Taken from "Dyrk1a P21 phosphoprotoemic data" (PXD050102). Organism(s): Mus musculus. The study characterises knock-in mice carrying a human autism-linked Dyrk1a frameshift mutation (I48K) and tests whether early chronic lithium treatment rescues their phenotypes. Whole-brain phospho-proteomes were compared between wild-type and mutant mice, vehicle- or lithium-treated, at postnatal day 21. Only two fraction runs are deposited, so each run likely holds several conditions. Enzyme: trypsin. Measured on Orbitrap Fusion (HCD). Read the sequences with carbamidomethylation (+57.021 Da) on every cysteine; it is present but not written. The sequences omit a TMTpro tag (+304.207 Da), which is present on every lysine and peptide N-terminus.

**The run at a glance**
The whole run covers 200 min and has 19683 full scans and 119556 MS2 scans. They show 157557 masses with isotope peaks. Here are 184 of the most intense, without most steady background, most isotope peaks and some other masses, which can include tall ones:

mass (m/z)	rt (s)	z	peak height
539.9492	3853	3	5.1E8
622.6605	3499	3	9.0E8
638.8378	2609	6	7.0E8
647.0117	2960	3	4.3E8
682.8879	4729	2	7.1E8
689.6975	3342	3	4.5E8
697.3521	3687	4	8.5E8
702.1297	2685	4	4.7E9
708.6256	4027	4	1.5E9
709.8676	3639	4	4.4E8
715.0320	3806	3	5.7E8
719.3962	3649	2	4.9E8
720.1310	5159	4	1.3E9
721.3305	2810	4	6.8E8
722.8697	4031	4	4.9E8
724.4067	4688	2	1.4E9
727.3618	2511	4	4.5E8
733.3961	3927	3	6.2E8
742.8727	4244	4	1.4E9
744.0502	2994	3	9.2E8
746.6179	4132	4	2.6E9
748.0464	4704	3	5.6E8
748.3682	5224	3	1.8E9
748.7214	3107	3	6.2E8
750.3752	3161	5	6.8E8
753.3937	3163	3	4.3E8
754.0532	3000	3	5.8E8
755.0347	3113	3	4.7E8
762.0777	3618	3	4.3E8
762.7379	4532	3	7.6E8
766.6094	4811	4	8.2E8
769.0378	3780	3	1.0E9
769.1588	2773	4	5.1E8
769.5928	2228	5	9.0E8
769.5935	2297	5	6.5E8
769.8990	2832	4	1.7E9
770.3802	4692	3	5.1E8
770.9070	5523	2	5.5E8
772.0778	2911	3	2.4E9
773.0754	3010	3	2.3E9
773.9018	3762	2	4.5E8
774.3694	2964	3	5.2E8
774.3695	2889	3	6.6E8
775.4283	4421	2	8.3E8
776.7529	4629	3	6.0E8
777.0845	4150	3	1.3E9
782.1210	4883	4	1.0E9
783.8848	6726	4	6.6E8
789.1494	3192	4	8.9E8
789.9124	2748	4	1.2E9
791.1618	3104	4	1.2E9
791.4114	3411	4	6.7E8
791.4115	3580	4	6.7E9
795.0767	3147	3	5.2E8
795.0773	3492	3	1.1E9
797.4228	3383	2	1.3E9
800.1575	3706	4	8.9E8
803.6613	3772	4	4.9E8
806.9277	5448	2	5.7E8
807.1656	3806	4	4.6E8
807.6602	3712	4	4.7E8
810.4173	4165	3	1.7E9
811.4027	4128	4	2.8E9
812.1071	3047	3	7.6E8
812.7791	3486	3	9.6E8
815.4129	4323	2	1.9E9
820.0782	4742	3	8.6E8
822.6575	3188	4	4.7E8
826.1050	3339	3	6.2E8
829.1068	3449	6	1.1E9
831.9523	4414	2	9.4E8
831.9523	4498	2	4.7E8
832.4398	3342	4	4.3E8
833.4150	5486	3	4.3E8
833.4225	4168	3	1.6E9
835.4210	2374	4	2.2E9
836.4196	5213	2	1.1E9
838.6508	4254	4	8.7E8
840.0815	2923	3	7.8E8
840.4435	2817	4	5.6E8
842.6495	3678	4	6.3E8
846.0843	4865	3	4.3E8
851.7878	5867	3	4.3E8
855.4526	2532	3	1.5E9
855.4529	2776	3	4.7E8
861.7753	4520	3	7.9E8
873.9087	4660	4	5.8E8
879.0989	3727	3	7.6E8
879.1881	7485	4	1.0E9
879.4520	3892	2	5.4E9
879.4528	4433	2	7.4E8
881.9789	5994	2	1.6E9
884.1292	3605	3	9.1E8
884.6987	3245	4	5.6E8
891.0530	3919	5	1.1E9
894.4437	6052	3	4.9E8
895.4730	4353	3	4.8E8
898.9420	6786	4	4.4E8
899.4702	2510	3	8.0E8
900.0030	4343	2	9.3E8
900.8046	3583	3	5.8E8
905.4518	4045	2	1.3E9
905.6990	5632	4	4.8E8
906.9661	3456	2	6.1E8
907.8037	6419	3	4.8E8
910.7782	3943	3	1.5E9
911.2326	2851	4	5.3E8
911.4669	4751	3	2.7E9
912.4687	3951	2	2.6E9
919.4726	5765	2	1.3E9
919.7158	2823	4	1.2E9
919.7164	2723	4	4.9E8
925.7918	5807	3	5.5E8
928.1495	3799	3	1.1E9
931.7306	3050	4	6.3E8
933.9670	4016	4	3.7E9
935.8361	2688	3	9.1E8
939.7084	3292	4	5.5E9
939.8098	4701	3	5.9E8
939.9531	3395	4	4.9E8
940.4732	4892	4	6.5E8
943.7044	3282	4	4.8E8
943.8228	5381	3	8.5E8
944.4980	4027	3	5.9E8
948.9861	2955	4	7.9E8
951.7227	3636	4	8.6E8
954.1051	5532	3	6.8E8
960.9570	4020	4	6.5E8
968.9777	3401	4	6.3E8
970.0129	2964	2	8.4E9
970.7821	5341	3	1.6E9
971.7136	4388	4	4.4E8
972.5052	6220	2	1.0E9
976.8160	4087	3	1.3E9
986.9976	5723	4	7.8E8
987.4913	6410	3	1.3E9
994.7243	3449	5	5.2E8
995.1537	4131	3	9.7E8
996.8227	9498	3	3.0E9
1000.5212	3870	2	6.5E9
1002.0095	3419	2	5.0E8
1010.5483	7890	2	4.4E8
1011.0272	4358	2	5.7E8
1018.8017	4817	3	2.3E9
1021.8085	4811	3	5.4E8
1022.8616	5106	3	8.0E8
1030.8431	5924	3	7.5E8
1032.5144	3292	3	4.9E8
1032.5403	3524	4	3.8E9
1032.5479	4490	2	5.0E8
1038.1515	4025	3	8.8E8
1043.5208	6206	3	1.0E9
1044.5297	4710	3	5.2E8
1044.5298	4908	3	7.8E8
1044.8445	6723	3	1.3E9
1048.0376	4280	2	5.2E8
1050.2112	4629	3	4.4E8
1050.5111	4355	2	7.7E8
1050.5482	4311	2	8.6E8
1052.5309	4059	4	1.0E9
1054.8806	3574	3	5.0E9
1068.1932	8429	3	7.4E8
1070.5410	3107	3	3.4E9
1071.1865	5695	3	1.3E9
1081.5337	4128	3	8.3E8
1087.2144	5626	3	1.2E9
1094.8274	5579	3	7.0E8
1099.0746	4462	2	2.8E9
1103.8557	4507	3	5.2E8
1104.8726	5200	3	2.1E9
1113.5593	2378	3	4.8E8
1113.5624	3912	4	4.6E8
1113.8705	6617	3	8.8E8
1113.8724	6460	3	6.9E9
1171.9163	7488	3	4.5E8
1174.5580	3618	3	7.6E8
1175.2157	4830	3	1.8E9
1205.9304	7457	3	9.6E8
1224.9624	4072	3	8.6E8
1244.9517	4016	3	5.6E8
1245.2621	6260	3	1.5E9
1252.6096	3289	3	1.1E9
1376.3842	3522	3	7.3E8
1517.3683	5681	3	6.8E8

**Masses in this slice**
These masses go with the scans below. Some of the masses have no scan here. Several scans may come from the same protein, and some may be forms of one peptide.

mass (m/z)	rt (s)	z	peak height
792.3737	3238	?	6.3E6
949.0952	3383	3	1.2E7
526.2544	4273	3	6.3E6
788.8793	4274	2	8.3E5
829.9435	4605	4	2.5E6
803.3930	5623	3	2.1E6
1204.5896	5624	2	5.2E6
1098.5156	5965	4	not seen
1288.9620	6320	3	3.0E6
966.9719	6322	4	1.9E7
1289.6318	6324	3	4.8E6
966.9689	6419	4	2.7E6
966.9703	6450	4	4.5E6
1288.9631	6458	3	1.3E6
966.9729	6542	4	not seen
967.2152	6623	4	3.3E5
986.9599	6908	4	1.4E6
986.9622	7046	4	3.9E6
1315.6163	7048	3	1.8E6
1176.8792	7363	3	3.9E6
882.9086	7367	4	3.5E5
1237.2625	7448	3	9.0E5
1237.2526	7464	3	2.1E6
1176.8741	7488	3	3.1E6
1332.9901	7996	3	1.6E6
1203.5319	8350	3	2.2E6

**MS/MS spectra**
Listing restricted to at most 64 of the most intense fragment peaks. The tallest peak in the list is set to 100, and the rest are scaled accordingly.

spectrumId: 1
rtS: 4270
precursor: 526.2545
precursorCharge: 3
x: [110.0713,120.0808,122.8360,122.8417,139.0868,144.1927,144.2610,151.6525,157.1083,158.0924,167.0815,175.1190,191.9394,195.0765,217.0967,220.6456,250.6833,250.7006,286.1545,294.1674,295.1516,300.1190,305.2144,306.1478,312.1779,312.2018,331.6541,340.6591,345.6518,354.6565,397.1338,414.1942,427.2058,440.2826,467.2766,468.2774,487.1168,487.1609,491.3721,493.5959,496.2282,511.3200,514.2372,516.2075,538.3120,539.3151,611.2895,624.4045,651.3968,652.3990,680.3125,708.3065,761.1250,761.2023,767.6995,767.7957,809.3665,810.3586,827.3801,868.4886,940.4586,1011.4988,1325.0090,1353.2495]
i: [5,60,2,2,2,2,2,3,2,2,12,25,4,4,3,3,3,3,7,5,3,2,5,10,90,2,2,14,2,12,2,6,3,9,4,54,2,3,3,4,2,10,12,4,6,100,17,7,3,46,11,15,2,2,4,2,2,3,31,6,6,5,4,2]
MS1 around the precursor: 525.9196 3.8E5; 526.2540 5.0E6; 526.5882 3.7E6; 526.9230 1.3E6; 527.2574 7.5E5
Assignments:
110.07  Imm-H
120.08  Imm-F
157.11  y1-H2O
158.09  y1-NH3
175.12  y1
294.17  y2-H2O
295.15  y2-NH3
300.12  int PSD
305.21  intact tag
306.15  y5^2+
312.18  y2
340.66  y6-H3PO4^2+
414.19  y7-H3PO4^2+
427.21  y3
440.28  a1
468.28  b1
493.60  parent-H3PO4^3+
496.23  y4-H2O
511.32  a2
514.24  y4
539.32  b2
611.29  y5
624.40  a3
652.40  b3
680.31  y6-H3PO4
827.38  y7-H3PO4
868.49  b5-H3PO4
940.46  y8-H3PO4
1011.50  y9-H3PO4
Possible identities:
1) YALFS(+79.97)PSDHR (99%)

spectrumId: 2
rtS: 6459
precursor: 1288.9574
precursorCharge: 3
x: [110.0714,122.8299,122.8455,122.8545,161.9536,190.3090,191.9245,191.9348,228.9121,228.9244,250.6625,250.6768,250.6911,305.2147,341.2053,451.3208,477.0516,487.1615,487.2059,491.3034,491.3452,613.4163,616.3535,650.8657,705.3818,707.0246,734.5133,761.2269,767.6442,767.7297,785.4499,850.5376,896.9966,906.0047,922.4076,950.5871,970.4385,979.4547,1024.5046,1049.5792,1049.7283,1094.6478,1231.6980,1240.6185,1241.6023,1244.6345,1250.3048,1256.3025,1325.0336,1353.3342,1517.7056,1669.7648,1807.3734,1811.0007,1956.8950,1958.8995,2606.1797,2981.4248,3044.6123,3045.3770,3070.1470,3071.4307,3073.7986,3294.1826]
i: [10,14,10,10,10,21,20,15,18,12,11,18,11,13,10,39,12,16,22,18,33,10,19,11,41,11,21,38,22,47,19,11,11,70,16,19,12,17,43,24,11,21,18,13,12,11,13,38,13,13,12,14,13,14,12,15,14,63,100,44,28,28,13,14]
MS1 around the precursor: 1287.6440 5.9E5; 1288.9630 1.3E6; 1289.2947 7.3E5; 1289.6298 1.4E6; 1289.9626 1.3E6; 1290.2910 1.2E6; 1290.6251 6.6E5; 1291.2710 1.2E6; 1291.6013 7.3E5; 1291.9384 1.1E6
Assignments:
110.07  Imm-H
305.21  intact tag
451.32  y1
616.35  y9^2+
705.38  b3
734.51  y4
785.45  y12^2+
897.00  y15-H2O^2+
906.00  y15^2+
922.41  b14-H3PO4^2+
950.59  y6
1024.50  b6
1049.58  y18^2+
1094.65  y8
1231.70  y9
1256.30  parent-H3PO4^3+
1811.00  y15
1956.90  b15-H3PO4
Possible identities:
1) REDGFDFS(+79.97)NEADSSIPGSPIQHGSTDLGIK (85%)
2) other (15%)

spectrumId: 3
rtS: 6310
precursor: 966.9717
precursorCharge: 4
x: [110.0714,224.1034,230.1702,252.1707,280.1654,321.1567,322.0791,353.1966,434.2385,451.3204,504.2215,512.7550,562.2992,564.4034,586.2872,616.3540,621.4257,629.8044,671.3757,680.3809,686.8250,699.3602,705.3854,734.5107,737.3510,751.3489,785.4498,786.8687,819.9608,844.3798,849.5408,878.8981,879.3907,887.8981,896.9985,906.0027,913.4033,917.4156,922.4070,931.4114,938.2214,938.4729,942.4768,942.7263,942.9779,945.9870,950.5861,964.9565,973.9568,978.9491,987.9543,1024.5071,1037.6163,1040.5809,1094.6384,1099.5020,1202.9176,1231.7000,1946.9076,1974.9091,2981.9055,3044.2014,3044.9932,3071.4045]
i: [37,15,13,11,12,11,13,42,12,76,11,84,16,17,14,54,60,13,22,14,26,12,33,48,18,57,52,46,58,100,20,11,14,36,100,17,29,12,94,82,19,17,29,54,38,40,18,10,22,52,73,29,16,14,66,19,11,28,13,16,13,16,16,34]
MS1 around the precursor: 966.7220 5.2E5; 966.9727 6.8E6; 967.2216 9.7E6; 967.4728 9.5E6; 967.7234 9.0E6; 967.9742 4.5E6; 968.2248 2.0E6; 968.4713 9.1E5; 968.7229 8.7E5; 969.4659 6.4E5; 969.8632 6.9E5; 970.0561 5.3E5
The same neutral mass as scan 2, at another charge, but 2 min earlier. A modification may sit on another residue here, which would move the fragments between the two sites. The peaks in common include that scan's b6, y1, y4, y6, y8, y9, y9^2+ and y12^2+.
Assignments:
110.07  Imm-H
322.08  int PGS(+79.97)
353.20  b3^2+
451.32  y1
512.76  b6^2+
564.40  y2
586.29  b7^2+
616.35  y9^2+
621.43  y3
629.80  b8^2+
671.38  y10-H2O^2+
680.38  y10^2+
686.83  b9^2+
705.39  b3
734.51  y4
751.35  b10^2+
785.45  y12^2+
786.87  b11^2+
819.96  y13-H3PO4^2+
844.38  b12^2+
849.54  y5
878.90  b13-H2O^2+
879.39  b13-NH3^2+
887.90  b13^2+
897.00  y15-H3PO4^2+
922.41  b14-H2O^2+
931.41  b14^2+
942.48  parent-H3PO4^4+
942.73  parent-H3PO4^4+ isotope
942.98  parent-H3PO4^4+ 2nd isotope
945.99  y15^2+
950.59  y6
978.95  b15-H2O^2+
987.95  b15^2+
1024.51  b6
1037.62  y7
1040.58  y18-H3PO4^2+
1094.64  y8
1099.50  b18-H3PO4^2+
1231.70  y9
1946.91  a15
1974.91  b15
Possible identities:
1) REDGFDFSNEADSSIPGS(+79.97)PIQHGSTDLGIK (99%)

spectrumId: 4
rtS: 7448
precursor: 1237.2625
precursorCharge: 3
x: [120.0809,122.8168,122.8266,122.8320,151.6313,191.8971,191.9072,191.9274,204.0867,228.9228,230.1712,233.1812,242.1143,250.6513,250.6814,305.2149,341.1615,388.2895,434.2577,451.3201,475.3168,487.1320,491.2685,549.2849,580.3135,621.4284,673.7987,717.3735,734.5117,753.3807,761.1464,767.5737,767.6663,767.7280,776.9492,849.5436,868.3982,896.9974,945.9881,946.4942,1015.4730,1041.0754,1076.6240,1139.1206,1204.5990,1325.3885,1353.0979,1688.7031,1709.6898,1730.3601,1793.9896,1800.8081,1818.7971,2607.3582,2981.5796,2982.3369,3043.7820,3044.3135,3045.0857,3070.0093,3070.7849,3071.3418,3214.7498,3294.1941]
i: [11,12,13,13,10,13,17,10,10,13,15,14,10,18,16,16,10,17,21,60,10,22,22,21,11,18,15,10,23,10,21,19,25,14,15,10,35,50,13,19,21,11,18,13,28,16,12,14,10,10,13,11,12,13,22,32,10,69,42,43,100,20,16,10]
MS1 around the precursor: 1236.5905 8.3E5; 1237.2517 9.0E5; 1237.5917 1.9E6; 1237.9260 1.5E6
Assignments:
120.08  Imm-F
242.11  int PGS
305.21  intact tag
434.26  b1
451.32  y1
549.28  b2
580.31  int PGSPIQ
621.43  y3
734.51  y4
753.38  b4
849.54  y5
868.40  b5
897.00  y15-H3PO4^2+
945.99  y15^2+
946.49  y15^2+ isotope
1015.47  b6
1076.62  y8-H3PO4
1688.70  b13-NH3
1800.81  b14-H2O
1818.80  b14
3071.34  b26-NH3
Possible identities:
1) EDGFDFSNEADSSIPGSPIQHGS(+79.97)TDLGIK as its M+1 isotope (60%)
2) EDGFDFSNEADSSIPGSPIQHGST(+79.97)DLGIK as its M+1 isotope (25%)
3) other (15%)

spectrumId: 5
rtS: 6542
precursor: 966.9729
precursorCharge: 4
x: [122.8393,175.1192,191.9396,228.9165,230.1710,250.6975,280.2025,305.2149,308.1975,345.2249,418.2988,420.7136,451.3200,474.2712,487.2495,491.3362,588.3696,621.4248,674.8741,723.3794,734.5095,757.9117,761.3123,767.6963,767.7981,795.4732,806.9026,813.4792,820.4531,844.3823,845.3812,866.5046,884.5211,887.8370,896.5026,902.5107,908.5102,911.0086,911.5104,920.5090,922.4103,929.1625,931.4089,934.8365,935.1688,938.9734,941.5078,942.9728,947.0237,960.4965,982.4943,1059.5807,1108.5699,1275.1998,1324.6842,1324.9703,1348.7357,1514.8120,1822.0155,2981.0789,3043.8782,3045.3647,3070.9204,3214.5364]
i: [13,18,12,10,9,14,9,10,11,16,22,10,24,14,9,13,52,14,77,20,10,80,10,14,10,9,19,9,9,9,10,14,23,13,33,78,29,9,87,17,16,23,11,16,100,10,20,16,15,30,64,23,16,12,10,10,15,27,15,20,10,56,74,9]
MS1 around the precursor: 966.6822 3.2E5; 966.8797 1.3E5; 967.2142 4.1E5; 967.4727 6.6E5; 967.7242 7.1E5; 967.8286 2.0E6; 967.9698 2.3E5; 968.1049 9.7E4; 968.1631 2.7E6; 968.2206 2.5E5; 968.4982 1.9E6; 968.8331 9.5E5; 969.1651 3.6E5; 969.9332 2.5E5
Assignments:
305.21  intact tag
451.32  y1
621.42  y3
734.51  y4
844.38  b12^2+
922.41  b14-H2O^2+
931.41  b14^2+
Possible identities:
1) REDGFDFSNEADSSIPGS(+79.97)PIQHGSTDLGIK (30%)
2) REDGFDFSNEADSSIPGSPIQHGS(+79.97)TDLGIK (10%)
3) REDGFDFSNEADSS(+79.97)IPGSPIQHGSTDLGIK (10%)
4) REDGFDFSNEADS(+79.97)SIPGSPIQHGSTDLGIK (5%)
5) other (45%)

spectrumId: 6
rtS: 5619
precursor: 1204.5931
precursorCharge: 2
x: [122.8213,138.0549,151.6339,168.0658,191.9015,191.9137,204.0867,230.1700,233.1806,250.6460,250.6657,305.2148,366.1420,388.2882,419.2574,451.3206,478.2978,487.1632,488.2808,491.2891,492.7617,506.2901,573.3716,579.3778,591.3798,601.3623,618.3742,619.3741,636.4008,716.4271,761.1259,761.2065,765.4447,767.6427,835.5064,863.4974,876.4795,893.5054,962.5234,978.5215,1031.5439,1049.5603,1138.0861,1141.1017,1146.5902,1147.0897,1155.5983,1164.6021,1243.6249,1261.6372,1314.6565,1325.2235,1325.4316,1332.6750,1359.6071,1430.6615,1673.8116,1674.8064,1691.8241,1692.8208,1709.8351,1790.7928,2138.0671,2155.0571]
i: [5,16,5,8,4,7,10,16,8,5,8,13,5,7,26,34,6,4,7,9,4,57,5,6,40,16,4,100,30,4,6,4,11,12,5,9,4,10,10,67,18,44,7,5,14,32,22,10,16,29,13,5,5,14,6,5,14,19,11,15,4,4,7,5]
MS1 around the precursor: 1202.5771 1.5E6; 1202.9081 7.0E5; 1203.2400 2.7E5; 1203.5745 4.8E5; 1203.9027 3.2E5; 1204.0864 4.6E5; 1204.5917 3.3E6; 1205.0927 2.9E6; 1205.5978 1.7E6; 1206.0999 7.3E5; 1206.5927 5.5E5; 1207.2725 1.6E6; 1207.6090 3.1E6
Assignments:
305.21  intact tag
419.26  b1
451.32  y1
478.30  a2
488.28  b2-H2O
506.29  b2
579.38  y2
591.38  a3
601.36  b3-H2O
619.37  b3
636.40  y3
716.43  b4
765.44  y4
835.51  a5
863.50  b5
876.48  y5-NH3
893.51  y5
962.52  y6-H3PO4
978.52  b6
1031.54  b7-H2O
1049.56  b7
1155.60  parent-H3PO4^2+
1243.62  b9-H2O
1261.64  b9
1332.68  y10-H3PO4
1359.61  y9
1430.66  y10
1674.81  b13-H3PO4
1691.82  y13-H3PO4
1692.82  y13-H3PO4 isotope
Possible identities:
1) NSLPFDAPDSS(+79.97)QEGQK (90%)
2) NSLPFDAPDS(+79.97)SQEGQK (5%)

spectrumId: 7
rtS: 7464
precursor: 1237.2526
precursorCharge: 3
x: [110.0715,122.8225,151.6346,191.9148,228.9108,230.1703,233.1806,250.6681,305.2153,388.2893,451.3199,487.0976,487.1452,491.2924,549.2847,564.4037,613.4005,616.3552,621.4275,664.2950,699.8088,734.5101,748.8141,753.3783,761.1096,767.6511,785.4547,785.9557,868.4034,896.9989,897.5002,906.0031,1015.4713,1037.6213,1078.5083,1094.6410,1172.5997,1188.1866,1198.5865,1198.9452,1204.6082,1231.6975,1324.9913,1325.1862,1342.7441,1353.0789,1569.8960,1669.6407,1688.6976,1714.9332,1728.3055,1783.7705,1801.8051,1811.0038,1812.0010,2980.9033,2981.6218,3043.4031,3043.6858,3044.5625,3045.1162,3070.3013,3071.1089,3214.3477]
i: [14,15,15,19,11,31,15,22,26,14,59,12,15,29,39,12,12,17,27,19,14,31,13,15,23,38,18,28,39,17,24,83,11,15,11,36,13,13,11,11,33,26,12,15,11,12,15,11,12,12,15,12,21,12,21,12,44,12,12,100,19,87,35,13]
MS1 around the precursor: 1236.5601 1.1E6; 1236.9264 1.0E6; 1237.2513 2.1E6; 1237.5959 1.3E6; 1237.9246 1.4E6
Relative to scan 2, this peptide measures about 155.11 Da lighter. Shared peaks include scan 2's y1, y4, y8, y9, y9^2+, y12^2+, y15 and y15^2+.
Assignments:
110.07  Imm-H
305.22  intact tag
451.32  y1
549.28  b2
564.40  y2
616.36  y9^2+
621.43  y3
734.51  y4
753.38  b4
785.45  y12^2+
785.96  y12^2+ isotope
868.40  b5
897.00  y15-H2O^2+
897.50  y15-NH3^2+
906.00  y15^2+
1015.47  b6
1037.62  y7
1094.64  y8
1204.61  parent-H3PO4^3+
1231.70  y9
1342.74  y10-NH3
1569.90  y12
1688.70  b13-H3PO4
1811.00  y15
1812.00  y15 isotope
Possible identities:
1) EDGFDFS(+79.97)N(+0.98)EADSSIPGSPIQHGSTDLGIK (55%)
2) EDGFDFS(+79.97)NEADSSIPGSPIQHGSTDLGIK as its M+1 isotope (30%)
3) other (15%)

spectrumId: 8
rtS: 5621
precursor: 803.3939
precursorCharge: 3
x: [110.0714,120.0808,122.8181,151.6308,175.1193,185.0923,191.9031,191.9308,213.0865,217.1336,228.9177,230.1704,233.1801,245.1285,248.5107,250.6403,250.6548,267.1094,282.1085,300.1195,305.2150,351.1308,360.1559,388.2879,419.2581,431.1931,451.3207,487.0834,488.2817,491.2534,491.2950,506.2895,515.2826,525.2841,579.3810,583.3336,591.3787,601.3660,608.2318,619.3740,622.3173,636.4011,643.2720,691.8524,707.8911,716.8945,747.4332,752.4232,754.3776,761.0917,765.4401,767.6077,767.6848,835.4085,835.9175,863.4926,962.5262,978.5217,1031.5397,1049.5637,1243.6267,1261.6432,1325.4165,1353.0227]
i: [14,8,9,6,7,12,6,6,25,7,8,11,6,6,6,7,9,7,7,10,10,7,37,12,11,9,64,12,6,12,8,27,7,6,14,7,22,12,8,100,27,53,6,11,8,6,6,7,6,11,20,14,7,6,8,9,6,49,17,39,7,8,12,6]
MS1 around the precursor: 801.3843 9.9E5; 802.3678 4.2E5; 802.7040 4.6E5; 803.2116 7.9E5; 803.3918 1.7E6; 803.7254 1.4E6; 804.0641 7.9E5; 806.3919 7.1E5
Same neutral mass as scan 6, in a different charge state and at about the same time. Recurring here: scan 6's b5, b6, b7, b9, y1, y2, y3 and y4.
Assignments:
120.08  Imm-F
185.09  int PD-CO
213.09  int PD
217.13  int PF-CO
245.13  int PF
282.11  int PDS-H2O
300.12  int PDS
305.22  intact tag
360.16  int PFD
419.26  b1
431.19  int PFDA
451.32  y1
488.28  b2-H2O
506.29  b2
525.28  y7-H3PO4^2+
579.38  y2
591.38  a3
601.37  b3-H2O
619.37  b3
636.40  y3
643.27  int PFDAPD
747.43  y4-H2O
765.44  y4
863.49  b5
962.53  y6-H3PO4
978.52  b6
1031.54  b7-H2O
1049.56  b7
1243.63  b9-H2O
1261.64  b9
Possible identities:
1) NSLPFDAPDSS(+79.97)QEGQK (80%)
2) NSLPFDAPDS(+79.97)SQEGQK (20%)

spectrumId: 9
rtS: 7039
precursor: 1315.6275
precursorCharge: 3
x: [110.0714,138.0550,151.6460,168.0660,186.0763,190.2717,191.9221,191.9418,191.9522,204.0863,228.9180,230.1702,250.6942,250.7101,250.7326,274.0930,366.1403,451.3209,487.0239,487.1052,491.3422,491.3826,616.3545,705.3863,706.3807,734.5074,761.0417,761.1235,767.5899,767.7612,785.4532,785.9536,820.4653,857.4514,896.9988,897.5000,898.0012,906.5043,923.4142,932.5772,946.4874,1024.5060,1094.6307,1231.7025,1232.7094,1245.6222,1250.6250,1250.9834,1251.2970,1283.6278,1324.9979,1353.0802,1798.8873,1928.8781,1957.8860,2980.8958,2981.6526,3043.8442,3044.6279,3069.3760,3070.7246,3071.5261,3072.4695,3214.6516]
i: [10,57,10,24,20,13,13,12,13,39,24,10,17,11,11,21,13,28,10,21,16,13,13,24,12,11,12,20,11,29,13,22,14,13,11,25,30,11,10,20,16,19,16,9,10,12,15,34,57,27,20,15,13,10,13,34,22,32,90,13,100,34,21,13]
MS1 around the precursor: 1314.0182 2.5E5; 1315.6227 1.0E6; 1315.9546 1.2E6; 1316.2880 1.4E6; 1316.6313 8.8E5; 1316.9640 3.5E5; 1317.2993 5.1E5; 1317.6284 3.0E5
Assignments:
110.07  Imm-H
451.32  y1
616.35  y9^2+
705.39  b3
734.51  y4
785.45  y12^2+
785.95  y12^2+ isotope
897.00  y15-H3PO4^2+
932.58  y6-H2O
1024.51  b6
1094.63  y8
1231.70  y9
1232.71  y9 isotope
Possible identities:
1) REDGFDFSNEADS(+79.97)SIPGS(+79.97)PIQHGSTDLGIK (35%)
2) REDGFDFSNEADSS(+79.97)IPGS(+79.97)PIQHGSTDLGIK (30%)
3) REDGFDFS(+79.97)NEADSSIPGS(+79.97)PIQHGSTDLGIK (25%)

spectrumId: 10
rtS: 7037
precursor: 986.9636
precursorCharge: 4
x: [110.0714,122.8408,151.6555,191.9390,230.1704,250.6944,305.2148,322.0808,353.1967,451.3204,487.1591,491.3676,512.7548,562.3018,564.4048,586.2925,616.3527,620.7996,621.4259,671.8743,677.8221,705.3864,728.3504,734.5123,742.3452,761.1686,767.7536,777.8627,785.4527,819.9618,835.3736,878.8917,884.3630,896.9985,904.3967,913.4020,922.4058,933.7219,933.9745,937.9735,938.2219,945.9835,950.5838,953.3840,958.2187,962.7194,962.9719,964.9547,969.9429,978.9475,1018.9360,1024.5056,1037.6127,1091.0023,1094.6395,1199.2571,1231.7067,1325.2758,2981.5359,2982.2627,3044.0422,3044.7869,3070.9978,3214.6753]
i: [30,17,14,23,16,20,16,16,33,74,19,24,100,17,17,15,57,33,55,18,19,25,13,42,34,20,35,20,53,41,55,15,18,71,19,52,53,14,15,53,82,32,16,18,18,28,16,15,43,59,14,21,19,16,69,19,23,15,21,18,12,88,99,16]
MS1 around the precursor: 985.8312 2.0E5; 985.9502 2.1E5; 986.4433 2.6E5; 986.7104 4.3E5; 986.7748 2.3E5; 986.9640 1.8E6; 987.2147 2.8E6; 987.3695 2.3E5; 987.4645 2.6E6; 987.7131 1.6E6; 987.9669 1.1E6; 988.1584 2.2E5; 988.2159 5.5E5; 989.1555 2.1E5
Against scan 3, the neutral mass is about 79.97 Da heavier. Shared peaks include scan 3's y4, y6, y7, y8, y9, y9^2+, y12^2+ and y15^2+. Shifted by that mass, divided by the ion's charge: scan 3's b12^2+ to 884.36.
Assignments:
110.07  Imm-H
305.21  intact tag
322.08  int PGS(+79.97)
353.20  b3^2+
451.32  y1
512.75  b6^2+
564.40  y2
586.29  b7^2+
616.35  y9^2+
620.80  b8-H3PO4^2+
621.43  y3
671.87  y10-NH3^2+
677.82  b9-H3PO4^2+
705.39  b3
734.51  y4
742.35  b10-H3PO4^2+
777.86  b11-H3PO4^2+
785.45  y12^2+
819.96  y13-H3PO4^2+
835.37  b12-H3PO4^2+
878.89  b13-H3PO4^2+
884.36  b12^2+
897.00  y15-H3PO4^2+
922.41  b14-H3PO4^2+
945.98  y15^2+
950.58  y6
978.95  b15-H3PO4^2+
1018.94  b15-H2O^2+
1024.51  b6
1037.61  y7
1094.64  y8
1231.71  y9
Possible identities:
1) REDGFDFS(+79.97)NEADSSIPGS(+79.97)PIQHGSTDLGIK (99%)

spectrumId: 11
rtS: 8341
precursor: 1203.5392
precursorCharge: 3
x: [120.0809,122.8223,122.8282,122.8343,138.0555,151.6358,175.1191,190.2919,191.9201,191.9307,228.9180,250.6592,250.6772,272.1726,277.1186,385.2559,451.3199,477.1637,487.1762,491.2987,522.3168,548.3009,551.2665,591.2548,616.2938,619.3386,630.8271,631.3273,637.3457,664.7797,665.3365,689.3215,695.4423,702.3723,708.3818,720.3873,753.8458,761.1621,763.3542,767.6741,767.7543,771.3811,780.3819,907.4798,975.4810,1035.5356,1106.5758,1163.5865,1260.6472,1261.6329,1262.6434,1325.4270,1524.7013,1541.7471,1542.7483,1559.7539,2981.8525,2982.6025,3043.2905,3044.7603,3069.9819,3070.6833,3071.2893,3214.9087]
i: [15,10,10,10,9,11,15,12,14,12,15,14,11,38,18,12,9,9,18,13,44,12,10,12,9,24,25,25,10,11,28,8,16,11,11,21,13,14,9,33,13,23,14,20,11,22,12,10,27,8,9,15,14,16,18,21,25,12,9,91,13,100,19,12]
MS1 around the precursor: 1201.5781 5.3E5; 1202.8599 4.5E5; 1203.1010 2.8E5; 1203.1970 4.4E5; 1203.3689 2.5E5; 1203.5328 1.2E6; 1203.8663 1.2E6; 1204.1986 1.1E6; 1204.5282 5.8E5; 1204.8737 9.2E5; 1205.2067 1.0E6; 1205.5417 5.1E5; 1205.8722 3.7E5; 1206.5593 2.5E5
Assignments:
120.08  Imm-F
175.12  y1
272.17  y2
385.26  y3
522.32  y4
548.30  b3
619.34  b4
630.83  y12^2+
631.33  y12^2+ isotope
637.35  y5
665.34  y13-H3PO4^2+
702.37  b5-H2O
708.38  y6
720.39  b5
771.38  y15-H3PO4^2+
907.48  y8
975.48  b7-H3PO4
1035.54  y9
1106.58  y10
1163.59  y11
1260.65  y12
1524.70  b12-H3PO4
1541.75  y15-H3PO4
1542.75  y15-H3PO4 isotope
3043.29  y27-H2O
Possible identities:
1) GGEATWS(+79.97)GSEFEISFPDS(+79.97)PGAQAQADHLPR (65%)
2) GGEATWSGS(+79.97)EFEISFPDS(+79.97)PGAQAQADHLPR (20%)
3) GGEATWS(+79.97)GS(+79.97)EFEISFPDSPGAQAQADHLPR (5%)

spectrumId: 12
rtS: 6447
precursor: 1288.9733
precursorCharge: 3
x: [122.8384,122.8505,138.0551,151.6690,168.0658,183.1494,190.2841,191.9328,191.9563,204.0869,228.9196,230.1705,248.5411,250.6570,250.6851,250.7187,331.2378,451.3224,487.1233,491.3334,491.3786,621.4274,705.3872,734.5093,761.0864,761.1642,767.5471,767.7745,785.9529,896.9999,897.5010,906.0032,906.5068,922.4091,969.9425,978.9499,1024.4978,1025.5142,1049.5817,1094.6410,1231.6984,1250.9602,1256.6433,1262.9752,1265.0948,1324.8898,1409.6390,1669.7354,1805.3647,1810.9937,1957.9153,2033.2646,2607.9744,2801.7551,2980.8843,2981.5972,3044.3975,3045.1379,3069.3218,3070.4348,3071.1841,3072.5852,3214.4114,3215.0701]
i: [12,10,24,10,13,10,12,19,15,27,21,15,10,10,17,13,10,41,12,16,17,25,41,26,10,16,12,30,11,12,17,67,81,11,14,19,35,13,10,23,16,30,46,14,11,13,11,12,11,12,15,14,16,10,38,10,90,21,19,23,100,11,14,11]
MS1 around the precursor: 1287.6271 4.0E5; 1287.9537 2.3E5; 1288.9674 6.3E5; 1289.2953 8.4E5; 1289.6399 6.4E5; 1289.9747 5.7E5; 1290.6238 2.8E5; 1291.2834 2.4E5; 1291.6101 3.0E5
Same neutral mass as scan 3, at another charge, but 2 min later. A modification may sit on another residue here, which would move the fragments between the two sites. Shared peaks include that scan's b3, b6, y1, y3, y4, y8 and y9.
Assignments:
451.32  y1
621.43  y3
705.39  b3
734.51  y4
897.00  y15-H2O^2+
897.50  y15-NH3^2+
906.00  y15^2+
906.51  y15^2+ isotope
922.41  b14-H3PO4^2+
978.95  b15-H3PO4^2+
1024.50  b6
1049.58  y18^2+
1094.64  y8
1231.70  y9
1669.74  b12-H3PO4
1810.99  y15
Possible identities:
1) REDGFDFS(+79.97)NEADSSIPGSPIQHGSTDLGIK (85%)
2) other (15%)

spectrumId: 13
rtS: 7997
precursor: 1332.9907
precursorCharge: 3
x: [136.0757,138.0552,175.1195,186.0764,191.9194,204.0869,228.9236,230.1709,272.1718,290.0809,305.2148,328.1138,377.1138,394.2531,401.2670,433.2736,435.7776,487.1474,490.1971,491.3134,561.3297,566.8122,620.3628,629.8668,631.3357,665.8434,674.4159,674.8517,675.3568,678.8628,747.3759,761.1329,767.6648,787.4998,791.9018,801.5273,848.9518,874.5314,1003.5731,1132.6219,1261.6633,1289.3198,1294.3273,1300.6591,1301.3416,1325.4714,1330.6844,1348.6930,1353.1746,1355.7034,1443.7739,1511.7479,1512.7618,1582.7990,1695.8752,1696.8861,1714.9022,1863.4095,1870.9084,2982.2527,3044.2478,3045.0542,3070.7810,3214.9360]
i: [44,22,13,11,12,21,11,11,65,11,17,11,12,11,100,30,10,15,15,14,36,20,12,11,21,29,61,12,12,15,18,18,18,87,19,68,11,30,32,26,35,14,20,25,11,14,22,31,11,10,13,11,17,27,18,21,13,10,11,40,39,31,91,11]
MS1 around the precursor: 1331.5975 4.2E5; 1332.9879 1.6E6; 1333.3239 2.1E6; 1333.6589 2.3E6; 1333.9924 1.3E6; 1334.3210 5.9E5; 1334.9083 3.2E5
Assignments:
136.08  Imm-Y
175.12  y1
272.17  y2
290.08  int CE
305.21  intact tag
377.11  int SCE
401.27  y4^2+
433.27  b1
435.78  y5-H3PO4^2+
490.20  int LSCE
561.33  b2
674.42  b3
787.50  b4
801.53  y4
874.53  b5
1003.57  b6
1132.62  b7
1261.66  b8
1330.68  b9-H2O
1348.69  b9
1355.70  y9
1511.75  b10
1512.76  b10 isotope
1582.80  b11
1695.88  b12
1696.89  b12 isotope
1714.90  y14-H3PO4
Possible identities:
1) QQLLSEEESYALSCEIEAAADANTTS(+79.97)PKPR (95%)

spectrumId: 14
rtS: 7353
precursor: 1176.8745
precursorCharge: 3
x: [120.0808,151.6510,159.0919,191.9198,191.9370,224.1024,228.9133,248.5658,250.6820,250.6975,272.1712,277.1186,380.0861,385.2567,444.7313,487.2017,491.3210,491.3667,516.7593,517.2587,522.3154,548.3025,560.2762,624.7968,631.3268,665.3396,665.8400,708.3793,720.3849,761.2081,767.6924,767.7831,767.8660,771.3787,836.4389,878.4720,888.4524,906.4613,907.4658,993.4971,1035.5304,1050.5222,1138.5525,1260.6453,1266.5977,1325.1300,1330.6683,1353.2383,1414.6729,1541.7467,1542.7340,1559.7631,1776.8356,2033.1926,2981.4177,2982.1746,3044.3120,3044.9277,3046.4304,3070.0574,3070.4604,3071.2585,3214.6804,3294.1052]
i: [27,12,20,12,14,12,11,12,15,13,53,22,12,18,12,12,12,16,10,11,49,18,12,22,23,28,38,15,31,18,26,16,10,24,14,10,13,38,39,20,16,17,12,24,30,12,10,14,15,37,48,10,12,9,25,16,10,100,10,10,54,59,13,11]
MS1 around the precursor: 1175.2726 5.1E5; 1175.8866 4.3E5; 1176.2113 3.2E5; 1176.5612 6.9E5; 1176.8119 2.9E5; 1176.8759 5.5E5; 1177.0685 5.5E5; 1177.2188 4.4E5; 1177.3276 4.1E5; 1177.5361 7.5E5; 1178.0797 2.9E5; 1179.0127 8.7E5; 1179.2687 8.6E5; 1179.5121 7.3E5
Assignments:
120.08  Imm-F
159.09  Imm-W
272.17  y2
277.12  int EF
380.09  int PDS(+79.97)
385.26  y3
522.32  y4
548.30  b3
665.34  y13-H3PO4^2+
665.84  y13-H3PO4^2+ isotope
708.38  y6
720.38  b5
771.38  y15-H3PO4^2+
836.44  y7
878.47  a6
888.45  b6-H2O
906.46  b6
907.47  y8
993.50  b7
1035.53  y9
1050.52  b8
1260.65  y12
1266.60  b10
1541.75  y15-H3PO4
3046.43  b27-H3PO4
Possible identities:
1) GGEATWSGSEFEISFPDS(+79.97)PGAQAQADHLPR (95%)

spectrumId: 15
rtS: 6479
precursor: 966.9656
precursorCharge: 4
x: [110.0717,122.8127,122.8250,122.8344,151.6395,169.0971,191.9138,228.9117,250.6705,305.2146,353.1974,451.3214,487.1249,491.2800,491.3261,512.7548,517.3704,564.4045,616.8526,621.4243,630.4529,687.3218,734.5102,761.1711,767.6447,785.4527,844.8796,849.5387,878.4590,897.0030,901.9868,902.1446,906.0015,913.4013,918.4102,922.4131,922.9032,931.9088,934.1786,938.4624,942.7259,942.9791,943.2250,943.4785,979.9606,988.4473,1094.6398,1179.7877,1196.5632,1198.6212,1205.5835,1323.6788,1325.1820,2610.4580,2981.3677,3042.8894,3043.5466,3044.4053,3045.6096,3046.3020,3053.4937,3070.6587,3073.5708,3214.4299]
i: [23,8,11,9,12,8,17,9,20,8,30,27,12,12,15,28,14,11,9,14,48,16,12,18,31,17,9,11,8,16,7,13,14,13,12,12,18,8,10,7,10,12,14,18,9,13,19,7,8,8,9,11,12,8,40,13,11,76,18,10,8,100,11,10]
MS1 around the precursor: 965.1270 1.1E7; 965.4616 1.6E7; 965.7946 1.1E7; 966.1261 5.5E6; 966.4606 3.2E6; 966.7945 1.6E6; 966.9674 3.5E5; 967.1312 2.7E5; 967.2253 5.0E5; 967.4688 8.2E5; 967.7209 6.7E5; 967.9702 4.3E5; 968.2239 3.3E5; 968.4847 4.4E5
Assignments:
110.07  Imm-H
305.21  intact tag
353.20  b3^2+
451.32  y1
512.75  b6^2+
564.40  y2
621.42  y3
734.51  y4
785.45  y12^2+
849.54  y5
897.00  y15-H2O^2+
906.00  y15^2+
922.41  b14-H3PO4^2+
1094.64  y8
Possible identities:
1) REDGFDFSNEADS(+79.97)SIPGSPIQHGSTDLGIK (30%)
2) REDGFDFSNEADSS(+79.97)IPGSPIQHGSTDLGIK (30%)
3) REDGFDFS(+79.97)NEADSSIPGSPIQHGSTDLGIK (20%)
4) REDGFDFSNEADSSIPGS(+79.97)PIQHGSTDLGIK (10%)

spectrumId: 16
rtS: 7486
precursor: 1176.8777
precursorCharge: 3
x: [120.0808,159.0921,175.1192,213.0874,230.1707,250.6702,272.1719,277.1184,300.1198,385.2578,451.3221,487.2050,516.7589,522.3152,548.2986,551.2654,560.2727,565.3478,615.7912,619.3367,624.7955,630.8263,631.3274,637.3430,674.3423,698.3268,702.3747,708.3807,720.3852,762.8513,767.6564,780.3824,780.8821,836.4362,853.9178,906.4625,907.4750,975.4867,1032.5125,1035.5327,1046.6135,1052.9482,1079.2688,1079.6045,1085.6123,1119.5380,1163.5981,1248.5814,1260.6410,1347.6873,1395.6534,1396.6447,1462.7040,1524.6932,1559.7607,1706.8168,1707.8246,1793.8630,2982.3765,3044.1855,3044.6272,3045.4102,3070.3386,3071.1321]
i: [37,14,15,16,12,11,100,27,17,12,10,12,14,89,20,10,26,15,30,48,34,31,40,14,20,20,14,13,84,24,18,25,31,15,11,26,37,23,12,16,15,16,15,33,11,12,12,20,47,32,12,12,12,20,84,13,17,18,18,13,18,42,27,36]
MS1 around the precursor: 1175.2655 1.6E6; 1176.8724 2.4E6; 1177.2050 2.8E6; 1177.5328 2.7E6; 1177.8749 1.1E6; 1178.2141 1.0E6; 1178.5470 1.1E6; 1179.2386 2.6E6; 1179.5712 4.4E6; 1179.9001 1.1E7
Same precursor as scan 14, but 2 min later. A modification may sit on another residue here, which would move the fragments between the two sites. Recurring here: that scan's y2, y3, y4, y6, y7, y8, y9 and y12.
Assignments:
120.08  Imm-F
159.09  Imm-W
175.12  y1
213.09  int PD
272.17  y2
277.12  int EF
300.12  int PDS
385.26  y3
522.32  y4
548.30  b3
619.34  b4
630.83  y12^2+
631.33  y12^2+ isotope
637.34  y5
674.34  y13^2+
702.37  b5-H2O
708.38  y6
720.39  b5
780.38  y15^2+
780.88  y15^2+ isotope
836.44  y7
853.92  y16^2+
906.46  b6
907.48  y8
975.49  b7-H3PO4
1032.51  b8-H3PO4
1035.53  y9
1119.54  b9-H3PO4
1163.60  y11
1248.58  b10-H3PO4
1260.64  y12
1347.69  y13
1395.65  b11-H3PO4
1396.64  b11-H3PO4 isotope
1462.70  y14
1524.69  b12-H3PO4
1559.76  y15
1706.82  y16
1707.82  y16 isotope
1793.86  y17
Possible identities:
1) GGEATWS(+79.97)GSEFEISFPDSPGAQAQADHLPR (80%)
2) GGEATWSGS(+79.97)EFEISFPDSPGAQAQADHLPR (20%)

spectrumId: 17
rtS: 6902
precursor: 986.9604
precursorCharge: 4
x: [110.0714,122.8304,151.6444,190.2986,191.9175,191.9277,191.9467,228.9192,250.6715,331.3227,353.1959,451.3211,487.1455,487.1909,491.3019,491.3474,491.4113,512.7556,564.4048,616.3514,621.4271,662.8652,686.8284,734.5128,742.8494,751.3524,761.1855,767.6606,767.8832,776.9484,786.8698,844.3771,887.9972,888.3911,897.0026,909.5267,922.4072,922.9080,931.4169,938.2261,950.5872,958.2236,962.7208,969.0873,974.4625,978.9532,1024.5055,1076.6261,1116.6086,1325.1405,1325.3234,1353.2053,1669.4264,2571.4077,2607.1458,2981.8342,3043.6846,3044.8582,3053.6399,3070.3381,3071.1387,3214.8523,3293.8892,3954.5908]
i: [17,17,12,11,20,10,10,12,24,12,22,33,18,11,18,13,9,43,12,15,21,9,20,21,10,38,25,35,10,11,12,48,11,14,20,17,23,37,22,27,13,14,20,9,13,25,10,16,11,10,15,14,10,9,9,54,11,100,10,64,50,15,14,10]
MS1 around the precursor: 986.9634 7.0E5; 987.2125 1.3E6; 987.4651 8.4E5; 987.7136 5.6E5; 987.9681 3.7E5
Assignments:
110.07  Imm-H
353.20  b3^2+
451.32  y1
512.76  b6^2+
564.40  y2
616.35  y9^2+
621.43  y3
686.83  b9^2+
734.51  y4
751.35  b10^2+
786.87  b11^2+
844.38  b12^2+
897.00  y15-H3PO4^2+
922.41  b14-H3PO4^2+
922.91  b14-H3PO4^2+ isotope
950.59  y6
978.95  b15-H3PO4^2+
1024.51  b6
1076.63  y8-H2O
Possible identities:
1) REDGFDFSNEADSS(+79.97)IPGS(+79.97)PIQHGSTDLGIK (40%)
2) REDGFDFSNEADSS(+79.97)IPGSPIQHGS(+79.97)TDLGIK (25%)
3) REDGFDFSNEADS(+79.97)SIPGS(+79.97)PIQHGSTDLGIK (15%)
4) REDGFDFSNEADS(+79.97)SIPGSPIQHGS(+79.97)TDLGIK (10%)

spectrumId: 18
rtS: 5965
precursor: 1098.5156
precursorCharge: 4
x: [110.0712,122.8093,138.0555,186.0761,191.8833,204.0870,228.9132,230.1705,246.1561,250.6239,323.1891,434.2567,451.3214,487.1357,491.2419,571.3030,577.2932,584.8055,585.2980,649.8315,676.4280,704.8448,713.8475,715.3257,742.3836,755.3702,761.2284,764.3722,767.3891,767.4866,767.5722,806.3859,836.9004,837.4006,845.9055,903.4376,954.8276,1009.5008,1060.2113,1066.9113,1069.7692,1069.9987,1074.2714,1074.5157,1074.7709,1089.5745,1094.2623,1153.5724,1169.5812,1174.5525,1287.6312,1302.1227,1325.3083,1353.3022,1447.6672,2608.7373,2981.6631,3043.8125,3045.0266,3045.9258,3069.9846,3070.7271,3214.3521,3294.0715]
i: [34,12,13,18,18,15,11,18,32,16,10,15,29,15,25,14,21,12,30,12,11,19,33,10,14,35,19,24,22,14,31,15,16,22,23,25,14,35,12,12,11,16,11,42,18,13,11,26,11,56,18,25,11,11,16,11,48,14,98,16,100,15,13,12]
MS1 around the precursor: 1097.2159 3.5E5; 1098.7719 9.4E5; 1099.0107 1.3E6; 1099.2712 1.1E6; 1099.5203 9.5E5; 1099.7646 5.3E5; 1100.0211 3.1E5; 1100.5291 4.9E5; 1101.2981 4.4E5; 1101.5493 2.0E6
Assignments:
110.07  Imm-H
585.30  b7^2+
704.84  b9-H2O^2+
713.85  b9^2+
715.33  y12-H2O^2+
755.37  b10-H3PO4^2+
806.39  y6
836.90  b11-H3PO4^2+
837.40  b11-H3PO4^2+ isotope
903.44  y7
1094.26  parent-NH3^4+
1169.58  b7
1174.55  y10
1287.63  y11
1302.12  y23-H2O^2+
1447.67  y12
Possible identities:
1) LQQENN(+0.98)HQET(+79.97)YPLSVSPVENNHCLPSSPWQESTR (35%)
2) LQQEN(+0.98)NHQET(+79.97)YPLSVSPVENNHCLPSSPWQESTR (30%)
3) LQ(+0.98)QENNHQET(+79.97)YPLSVSPVENNHCLPSSPWQESTR (10%)
4) LQQ(+0.98)ENNHQET(+79.97)YPLSVSPVENNHCLPSSPWQESTR (5%)
5) other (20%)

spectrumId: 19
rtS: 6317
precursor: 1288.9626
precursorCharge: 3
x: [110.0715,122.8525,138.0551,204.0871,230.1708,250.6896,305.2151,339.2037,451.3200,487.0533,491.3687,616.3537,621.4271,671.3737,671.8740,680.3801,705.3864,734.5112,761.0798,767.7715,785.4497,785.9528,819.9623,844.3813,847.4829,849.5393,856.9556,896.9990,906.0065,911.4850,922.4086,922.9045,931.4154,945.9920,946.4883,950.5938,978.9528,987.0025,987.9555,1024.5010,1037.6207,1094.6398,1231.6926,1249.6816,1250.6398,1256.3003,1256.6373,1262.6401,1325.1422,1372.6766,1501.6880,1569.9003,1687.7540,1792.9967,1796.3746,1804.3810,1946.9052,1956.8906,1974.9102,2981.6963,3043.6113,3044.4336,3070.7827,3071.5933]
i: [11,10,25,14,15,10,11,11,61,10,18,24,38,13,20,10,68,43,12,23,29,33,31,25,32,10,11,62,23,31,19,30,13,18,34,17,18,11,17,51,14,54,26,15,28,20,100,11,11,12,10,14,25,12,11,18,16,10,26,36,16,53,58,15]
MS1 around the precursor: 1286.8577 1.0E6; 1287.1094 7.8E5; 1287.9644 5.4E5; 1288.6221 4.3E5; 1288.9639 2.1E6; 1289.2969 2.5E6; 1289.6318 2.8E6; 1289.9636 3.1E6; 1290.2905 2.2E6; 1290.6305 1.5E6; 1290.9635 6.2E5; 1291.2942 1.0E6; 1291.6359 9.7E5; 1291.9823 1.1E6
Same neutral mass as scan 3, in a different charge state and at about the same time. Shared peaks include scan 3's y6, y7, y8, y9, y9^2+, y10^2+, y12^2+ and y15^2+.
Assignments:
110.07  Imm-H
305.22  intact tag
339.20  int PIQ
451.32  y1
616.35  y9^2+
621.43  y3
671.37  y10-H2O^2+
671.87  y10-NH3^2+
680.38  y10^2+
705.39  b3
734.51  y4
785.45  y12^2+
785.95  y12^2+ isotope
819.96  y13-H3PO4^2+
844.38  b12^2+
849.54  y5
897.00  y15-H3PO4^2+
922.41  b14-H2O^2+
922.90  b14-NH3^2+
931.42  b14^2+
945.99  y15^2+
946.49  y15^2+ isotope
950.59  y6
978.95  b15-H2O^2+
987.96  b15^2+
1024.50  b6
1037.62  y7
1094.64  y8
1231.69  y9
1256.30  parent-H3PO4^3+
1501.69  b10
1569.90  y12
1687.75  b12
1793.00  y15-H3PO4
1946.91  a15
1956.89  b15-H2O
1974.91  b15
Possible identities:
1) REDGFDFSNEADSSIPGS(+79.97)PIQHGSTDLGIK (99%)

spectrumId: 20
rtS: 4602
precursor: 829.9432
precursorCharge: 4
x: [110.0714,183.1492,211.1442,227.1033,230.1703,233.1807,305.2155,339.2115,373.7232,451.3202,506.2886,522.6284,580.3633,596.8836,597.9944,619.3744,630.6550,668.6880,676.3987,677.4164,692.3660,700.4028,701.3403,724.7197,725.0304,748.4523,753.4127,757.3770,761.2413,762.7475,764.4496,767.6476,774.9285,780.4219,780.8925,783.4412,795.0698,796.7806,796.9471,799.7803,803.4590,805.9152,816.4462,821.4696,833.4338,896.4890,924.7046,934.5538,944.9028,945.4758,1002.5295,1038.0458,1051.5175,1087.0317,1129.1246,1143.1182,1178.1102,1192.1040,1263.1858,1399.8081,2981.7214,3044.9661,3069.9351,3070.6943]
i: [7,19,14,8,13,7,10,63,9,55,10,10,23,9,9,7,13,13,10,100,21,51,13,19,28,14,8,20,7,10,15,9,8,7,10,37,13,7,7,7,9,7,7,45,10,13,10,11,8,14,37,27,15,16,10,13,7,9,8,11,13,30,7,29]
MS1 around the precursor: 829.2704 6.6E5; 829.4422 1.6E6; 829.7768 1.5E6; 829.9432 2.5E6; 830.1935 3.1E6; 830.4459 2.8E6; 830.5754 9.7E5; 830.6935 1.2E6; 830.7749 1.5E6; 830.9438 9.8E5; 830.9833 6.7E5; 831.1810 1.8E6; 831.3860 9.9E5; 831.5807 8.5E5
Assignments:
183.15  int PL-CO
211.14  int PL
227.10  int PE
305.22  intact tag
339.21  y3^2+
373.72  y4-H2O^2+
451.32  y1
580.36  y2
630.66  b13^3+
677.42  y3
700.40  b9^2+
701.34  b15^3+
725.03  b16^3+
757.38  b17^3+
764.45  y4
783.44  b11-H3PO4^2+
795.07  b18^3+
803.46  y5-H2O
821.47  y5
896.49  b13-H3PO4^2+
934.55  y6
945.48  b13^2+
1002.53  b15-H3PO4^2+
1038.05  b16-H3PO4^2+
1051.52  b15^2+
1087.03  b16^2+
1143.12  b18-H3PO4^2+
1192.10  b18^2+
1399.81  b9
Possible identities:
1) RLEQTPVRDPS(+79.97)PEPDAPLLGSPEK (99%)

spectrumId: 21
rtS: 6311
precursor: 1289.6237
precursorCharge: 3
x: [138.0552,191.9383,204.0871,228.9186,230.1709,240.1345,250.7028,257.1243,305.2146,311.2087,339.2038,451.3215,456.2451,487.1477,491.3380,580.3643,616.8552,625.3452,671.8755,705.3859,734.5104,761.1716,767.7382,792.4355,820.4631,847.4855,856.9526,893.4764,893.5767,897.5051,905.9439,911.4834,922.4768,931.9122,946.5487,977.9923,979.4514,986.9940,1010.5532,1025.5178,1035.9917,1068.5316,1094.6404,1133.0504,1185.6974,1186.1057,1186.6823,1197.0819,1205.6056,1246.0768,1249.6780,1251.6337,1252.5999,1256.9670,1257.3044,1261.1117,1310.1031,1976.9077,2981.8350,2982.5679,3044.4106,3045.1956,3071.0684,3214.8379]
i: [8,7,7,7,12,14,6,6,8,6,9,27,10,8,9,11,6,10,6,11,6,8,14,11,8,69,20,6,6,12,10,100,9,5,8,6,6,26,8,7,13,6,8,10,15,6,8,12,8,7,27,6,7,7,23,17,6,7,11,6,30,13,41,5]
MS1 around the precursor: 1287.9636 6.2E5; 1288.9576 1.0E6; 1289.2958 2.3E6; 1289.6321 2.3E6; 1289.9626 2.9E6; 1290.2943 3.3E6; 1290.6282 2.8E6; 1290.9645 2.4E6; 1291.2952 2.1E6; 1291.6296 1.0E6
Assignments:
305.21  intact tag
451.32  y1
671.88  y10-NH3^2+
705.39  b3
734.51  y4
979.45  b15-NH3^2+
1094.64  y8
Possible identities:
1) REDGFDFSNEADSSIPGS(+79.97)PIQHGSTDLGIK as its M+2 isotope (20%)
2) REDGFDFSN(+0.98)EADSSIPGS(+79.97)PIQHGSTDLGIK as its M+1 isotope (15%)
3) REDGFDFSNEADSSIPGS(+79.97)PIQ(+0.98)HGSTDLGIK as its M+1 isotope (5%)
4) REDGFDFSNEADSS(+79.97)IPGSPIQHGSTDLGIK as its M+2 isotope (5%)
5) other (55%)

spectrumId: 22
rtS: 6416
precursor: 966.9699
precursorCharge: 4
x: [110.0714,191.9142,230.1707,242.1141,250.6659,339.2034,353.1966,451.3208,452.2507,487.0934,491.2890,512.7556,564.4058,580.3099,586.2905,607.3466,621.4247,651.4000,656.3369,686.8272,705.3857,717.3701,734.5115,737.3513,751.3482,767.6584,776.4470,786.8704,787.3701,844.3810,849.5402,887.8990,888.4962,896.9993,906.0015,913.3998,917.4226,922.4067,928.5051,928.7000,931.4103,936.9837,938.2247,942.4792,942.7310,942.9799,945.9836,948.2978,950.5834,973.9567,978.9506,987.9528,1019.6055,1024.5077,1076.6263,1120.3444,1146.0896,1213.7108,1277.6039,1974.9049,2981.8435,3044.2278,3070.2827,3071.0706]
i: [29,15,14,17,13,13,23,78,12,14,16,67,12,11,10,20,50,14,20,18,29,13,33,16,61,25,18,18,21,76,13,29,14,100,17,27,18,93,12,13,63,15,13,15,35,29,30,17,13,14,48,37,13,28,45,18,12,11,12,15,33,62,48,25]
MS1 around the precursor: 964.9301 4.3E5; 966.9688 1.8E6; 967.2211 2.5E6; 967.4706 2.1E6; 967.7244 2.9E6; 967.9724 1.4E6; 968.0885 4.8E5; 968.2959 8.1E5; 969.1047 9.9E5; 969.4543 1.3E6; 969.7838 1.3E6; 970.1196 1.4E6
The same neutral mass as scan 2, at another charge. A modification may sit on another residue here, which would move the fragments between the two sites. The peaks in common include that scan's b3, b6, y1, y4 and y6.
Assignments:
110.07  Imm-H
242.11  int PGS
339.20  int PIQ
353.20  b3^2+
451.32  y1
452.25  int PGSPI
512.76  b6^2+
564.41  y2
580.31  int PGSPIQ
586.29  b7^2+
607.35  y9-H3PO4^2+
621.42  y3
656.34  y9^2+
686.83  b9^2+
705.39  b3
734.51  y4
751.35  b10^2+
776.45  y12-H3PO4^2+
786.87  b11^2+
787.37  b11^2+ isotope
844.38  b12^2+
849.54  y5
887.90  b13^2+
897.00  y15-H3PO4^2+
922.41  b14-H2O^2+
931.41  b14^2+
936.98  y15-H2O^2+
942.48  parent-H3PO4^4+
942.73  parent-H3PO4^4+ isotope
942.98  parent-H3PO4^4+ 2nd isotope
945.98  y15^2+
950.58  y6
978.95  b15-H2O^2+
987.95  b15^2+
1019.61  y7-H3PO4
1024.51  b6
1076.63  y8-H3PO4
1277.60  b21^2+
1974.90  b15
Possible identities:
1) REDGFDFSNEADSSIPGSPIQHGS(+79.97)TDLGIK (98%)

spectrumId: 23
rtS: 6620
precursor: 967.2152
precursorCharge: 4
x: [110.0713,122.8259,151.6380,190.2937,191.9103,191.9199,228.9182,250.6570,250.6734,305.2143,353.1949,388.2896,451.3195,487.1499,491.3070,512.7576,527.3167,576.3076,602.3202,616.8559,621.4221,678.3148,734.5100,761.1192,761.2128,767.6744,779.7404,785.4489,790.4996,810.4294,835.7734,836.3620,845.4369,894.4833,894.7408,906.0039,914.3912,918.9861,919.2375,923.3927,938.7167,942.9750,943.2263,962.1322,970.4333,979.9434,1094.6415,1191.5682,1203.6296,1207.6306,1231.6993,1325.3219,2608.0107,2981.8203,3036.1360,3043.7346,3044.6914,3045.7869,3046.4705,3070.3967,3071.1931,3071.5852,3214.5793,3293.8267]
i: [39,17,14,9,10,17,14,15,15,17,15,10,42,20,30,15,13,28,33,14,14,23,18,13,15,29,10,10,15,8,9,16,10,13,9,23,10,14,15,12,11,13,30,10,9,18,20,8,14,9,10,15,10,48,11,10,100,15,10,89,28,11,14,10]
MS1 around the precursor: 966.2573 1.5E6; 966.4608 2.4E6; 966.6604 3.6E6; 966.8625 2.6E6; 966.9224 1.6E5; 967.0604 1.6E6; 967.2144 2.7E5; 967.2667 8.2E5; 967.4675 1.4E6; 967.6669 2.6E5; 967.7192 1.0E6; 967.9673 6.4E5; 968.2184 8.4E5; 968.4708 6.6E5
Assignments:
110.07  Imm-H
305.21  intact tag
353.19  b3^2+
451.32  y1
512.76  b6^2+
621.42  y3
678.31  b9-NH3^2+
734.51  y4
785.45  y12^2+
906.00  y15^2+
1094.64  y8
1231.70  y9
Possible identities:
1) REDGFDFSNEADS(+79.97)SIPGSPIQHGSTDLGIK as its M+1 isotope (25%)
2) REDGFDFSN(+0.98)EADS(+79.97)SIPGSPIQHGSTDLGIK (20%)
3) REDGFDFSNEADSS(+79.97)IPGSPIQHGSTDLGIK as its M+1 isotope (20%)
4) REDGFDFS(+79.97)NEADSSIPGSPIQHGSTDLGIK as its M+1 isotope (15%)
5) other (20%)

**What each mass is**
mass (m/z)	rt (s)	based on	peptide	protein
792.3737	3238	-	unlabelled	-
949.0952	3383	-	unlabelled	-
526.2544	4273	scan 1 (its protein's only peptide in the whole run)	YALFS(+79.97)PSDHR	Dis3l2 (rests on one peptide)
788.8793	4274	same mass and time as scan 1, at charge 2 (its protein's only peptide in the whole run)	YALFS(+79.97)PSDHR	Dis3l2 (rests on one peptide)
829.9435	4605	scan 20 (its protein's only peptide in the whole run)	RLEQTPVRDPS(+79.97)PEPDAPLLGSPEK	Casc3 (rests on one peptide)
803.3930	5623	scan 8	NSLPFDAPDSS(+79.97)QEGQK (site uncertain)	Hycc2 (or a close relative)
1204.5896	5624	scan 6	NSLPFDAPDSS(+79.97)QEGQK (site uncertain)	Hycc2 (or a close relative)
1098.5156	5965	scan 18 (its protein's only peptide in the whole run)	LQQENN(+0.98)HQET(+79.97)YPLSVSPVENNHCLPSSPWQESTR (only a guess)	Etv6, if the peptide is right (rests on one peptide)
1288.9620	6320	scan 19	REDGFDFSNEADSSIPGS(+79.97)PIQHGSTDLGIK	Hycc2
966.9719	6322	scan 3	REDGFDFSNEADSSIPGS(+79.97)PIQHGSTDLGIK	Hycc2
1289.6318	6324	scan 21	REDGFDFSNEADSSIPGS(+79.97)PIQHGSTDLGIK as its M+2 isotope (only a guess)	Hycc2, if the peptide is right
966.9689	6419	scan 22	REDGFDFSNEADSSIPGSPIQHGS(+79.97)TDLGIK	Hycc2
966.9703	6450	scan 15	REDGFDFSNEADS(+79.97)SIPGSPIQHGSTDLGIK (site uncertain)	Hycc2
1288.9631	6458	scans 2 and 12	REDGFDFS(+79.97)NEADSSIPGSPIQHGSTDLGIK	Hycc2
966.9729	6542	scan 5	REDGFDFSNEADSSIPGS(+79.97)PIQHGSTDLGIK (only a guess)	Hycc2, if the peptide is right
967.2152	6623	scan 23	REDGFDFSNEADS(+79.97)SIPGSPIQHGSTDLGIK as its M+1 isotope (only a guess)	Hycc2, if the peptide is right
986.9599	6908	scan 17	REDGFDFSNEADSS(+79.97)IPGS(+79.97)PIQHGSTDLGIK (site uncertain)	Hycc2
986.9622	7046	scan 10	REDGFDFS(+79.97)NEADSSIPGS(+79.97)PIQHGSTDLGIK	Hycc2
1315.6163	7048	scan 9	REDGFDFSNEADS(+79.97)SIPGS(+79.97)PIQHGSTDLGIK (site uncertain)	Hycc2
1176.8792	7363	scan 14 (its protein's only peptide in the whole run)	GGEATWSGSEFEISFPDS(+79.97)PGAQAQADHLPR	Gorasp1 (rests on one peptide)
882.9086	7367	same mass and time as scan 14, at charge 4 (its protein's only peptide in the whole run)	GGEATWSGSEFEISFPDS(+79.97)PGAQAQADHLPR	Gorasp1 (rests on one peptide)
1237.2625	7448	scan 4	EDGFDFSNEADSSIPGSPIQHGS(+79.97)TDLGIK as its M+1 isotope (site uncertain)	Hycc2
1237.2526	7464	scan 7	EDGFDFS(+79.97)N(+0.98)EADSSIPGSPIQHGSTDLGIK (uncertain)	Hycc2
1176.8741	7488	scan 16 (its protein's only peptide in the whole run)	GGEATWS(+79.97)GSEFEISFPDSPGAQAQADHLPR (site uncertain)	Gorasp1 (rests on one peptide)
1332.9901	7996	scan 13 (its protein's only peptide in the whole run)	QQLLSEEESYALSCEIEAAADANTTS(+79.97)PKPR	Rgl1 (rests on one peptide)
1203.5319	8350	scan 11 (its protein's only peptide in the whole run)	GGEATWS(+79.97)GSEFEISFPDS(+79.97)PGAQAQADHLPR (site uncertain)	Gorasp1 (rests on one peptide)

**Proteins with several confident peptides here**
- Scans 2, 3, 4, 6, 7, 8, 9, 10, 12, 15, 17, 19 and 22: 3 peptides of Isoform 2 of Hyccin 2 (Hycc2, Q8C729-2). These scans cover residues 284-299 and 329-358 of its 586 residues. 1 of the peptides could also come from a close relative. Scans 5, 21 and 23 may belong here too.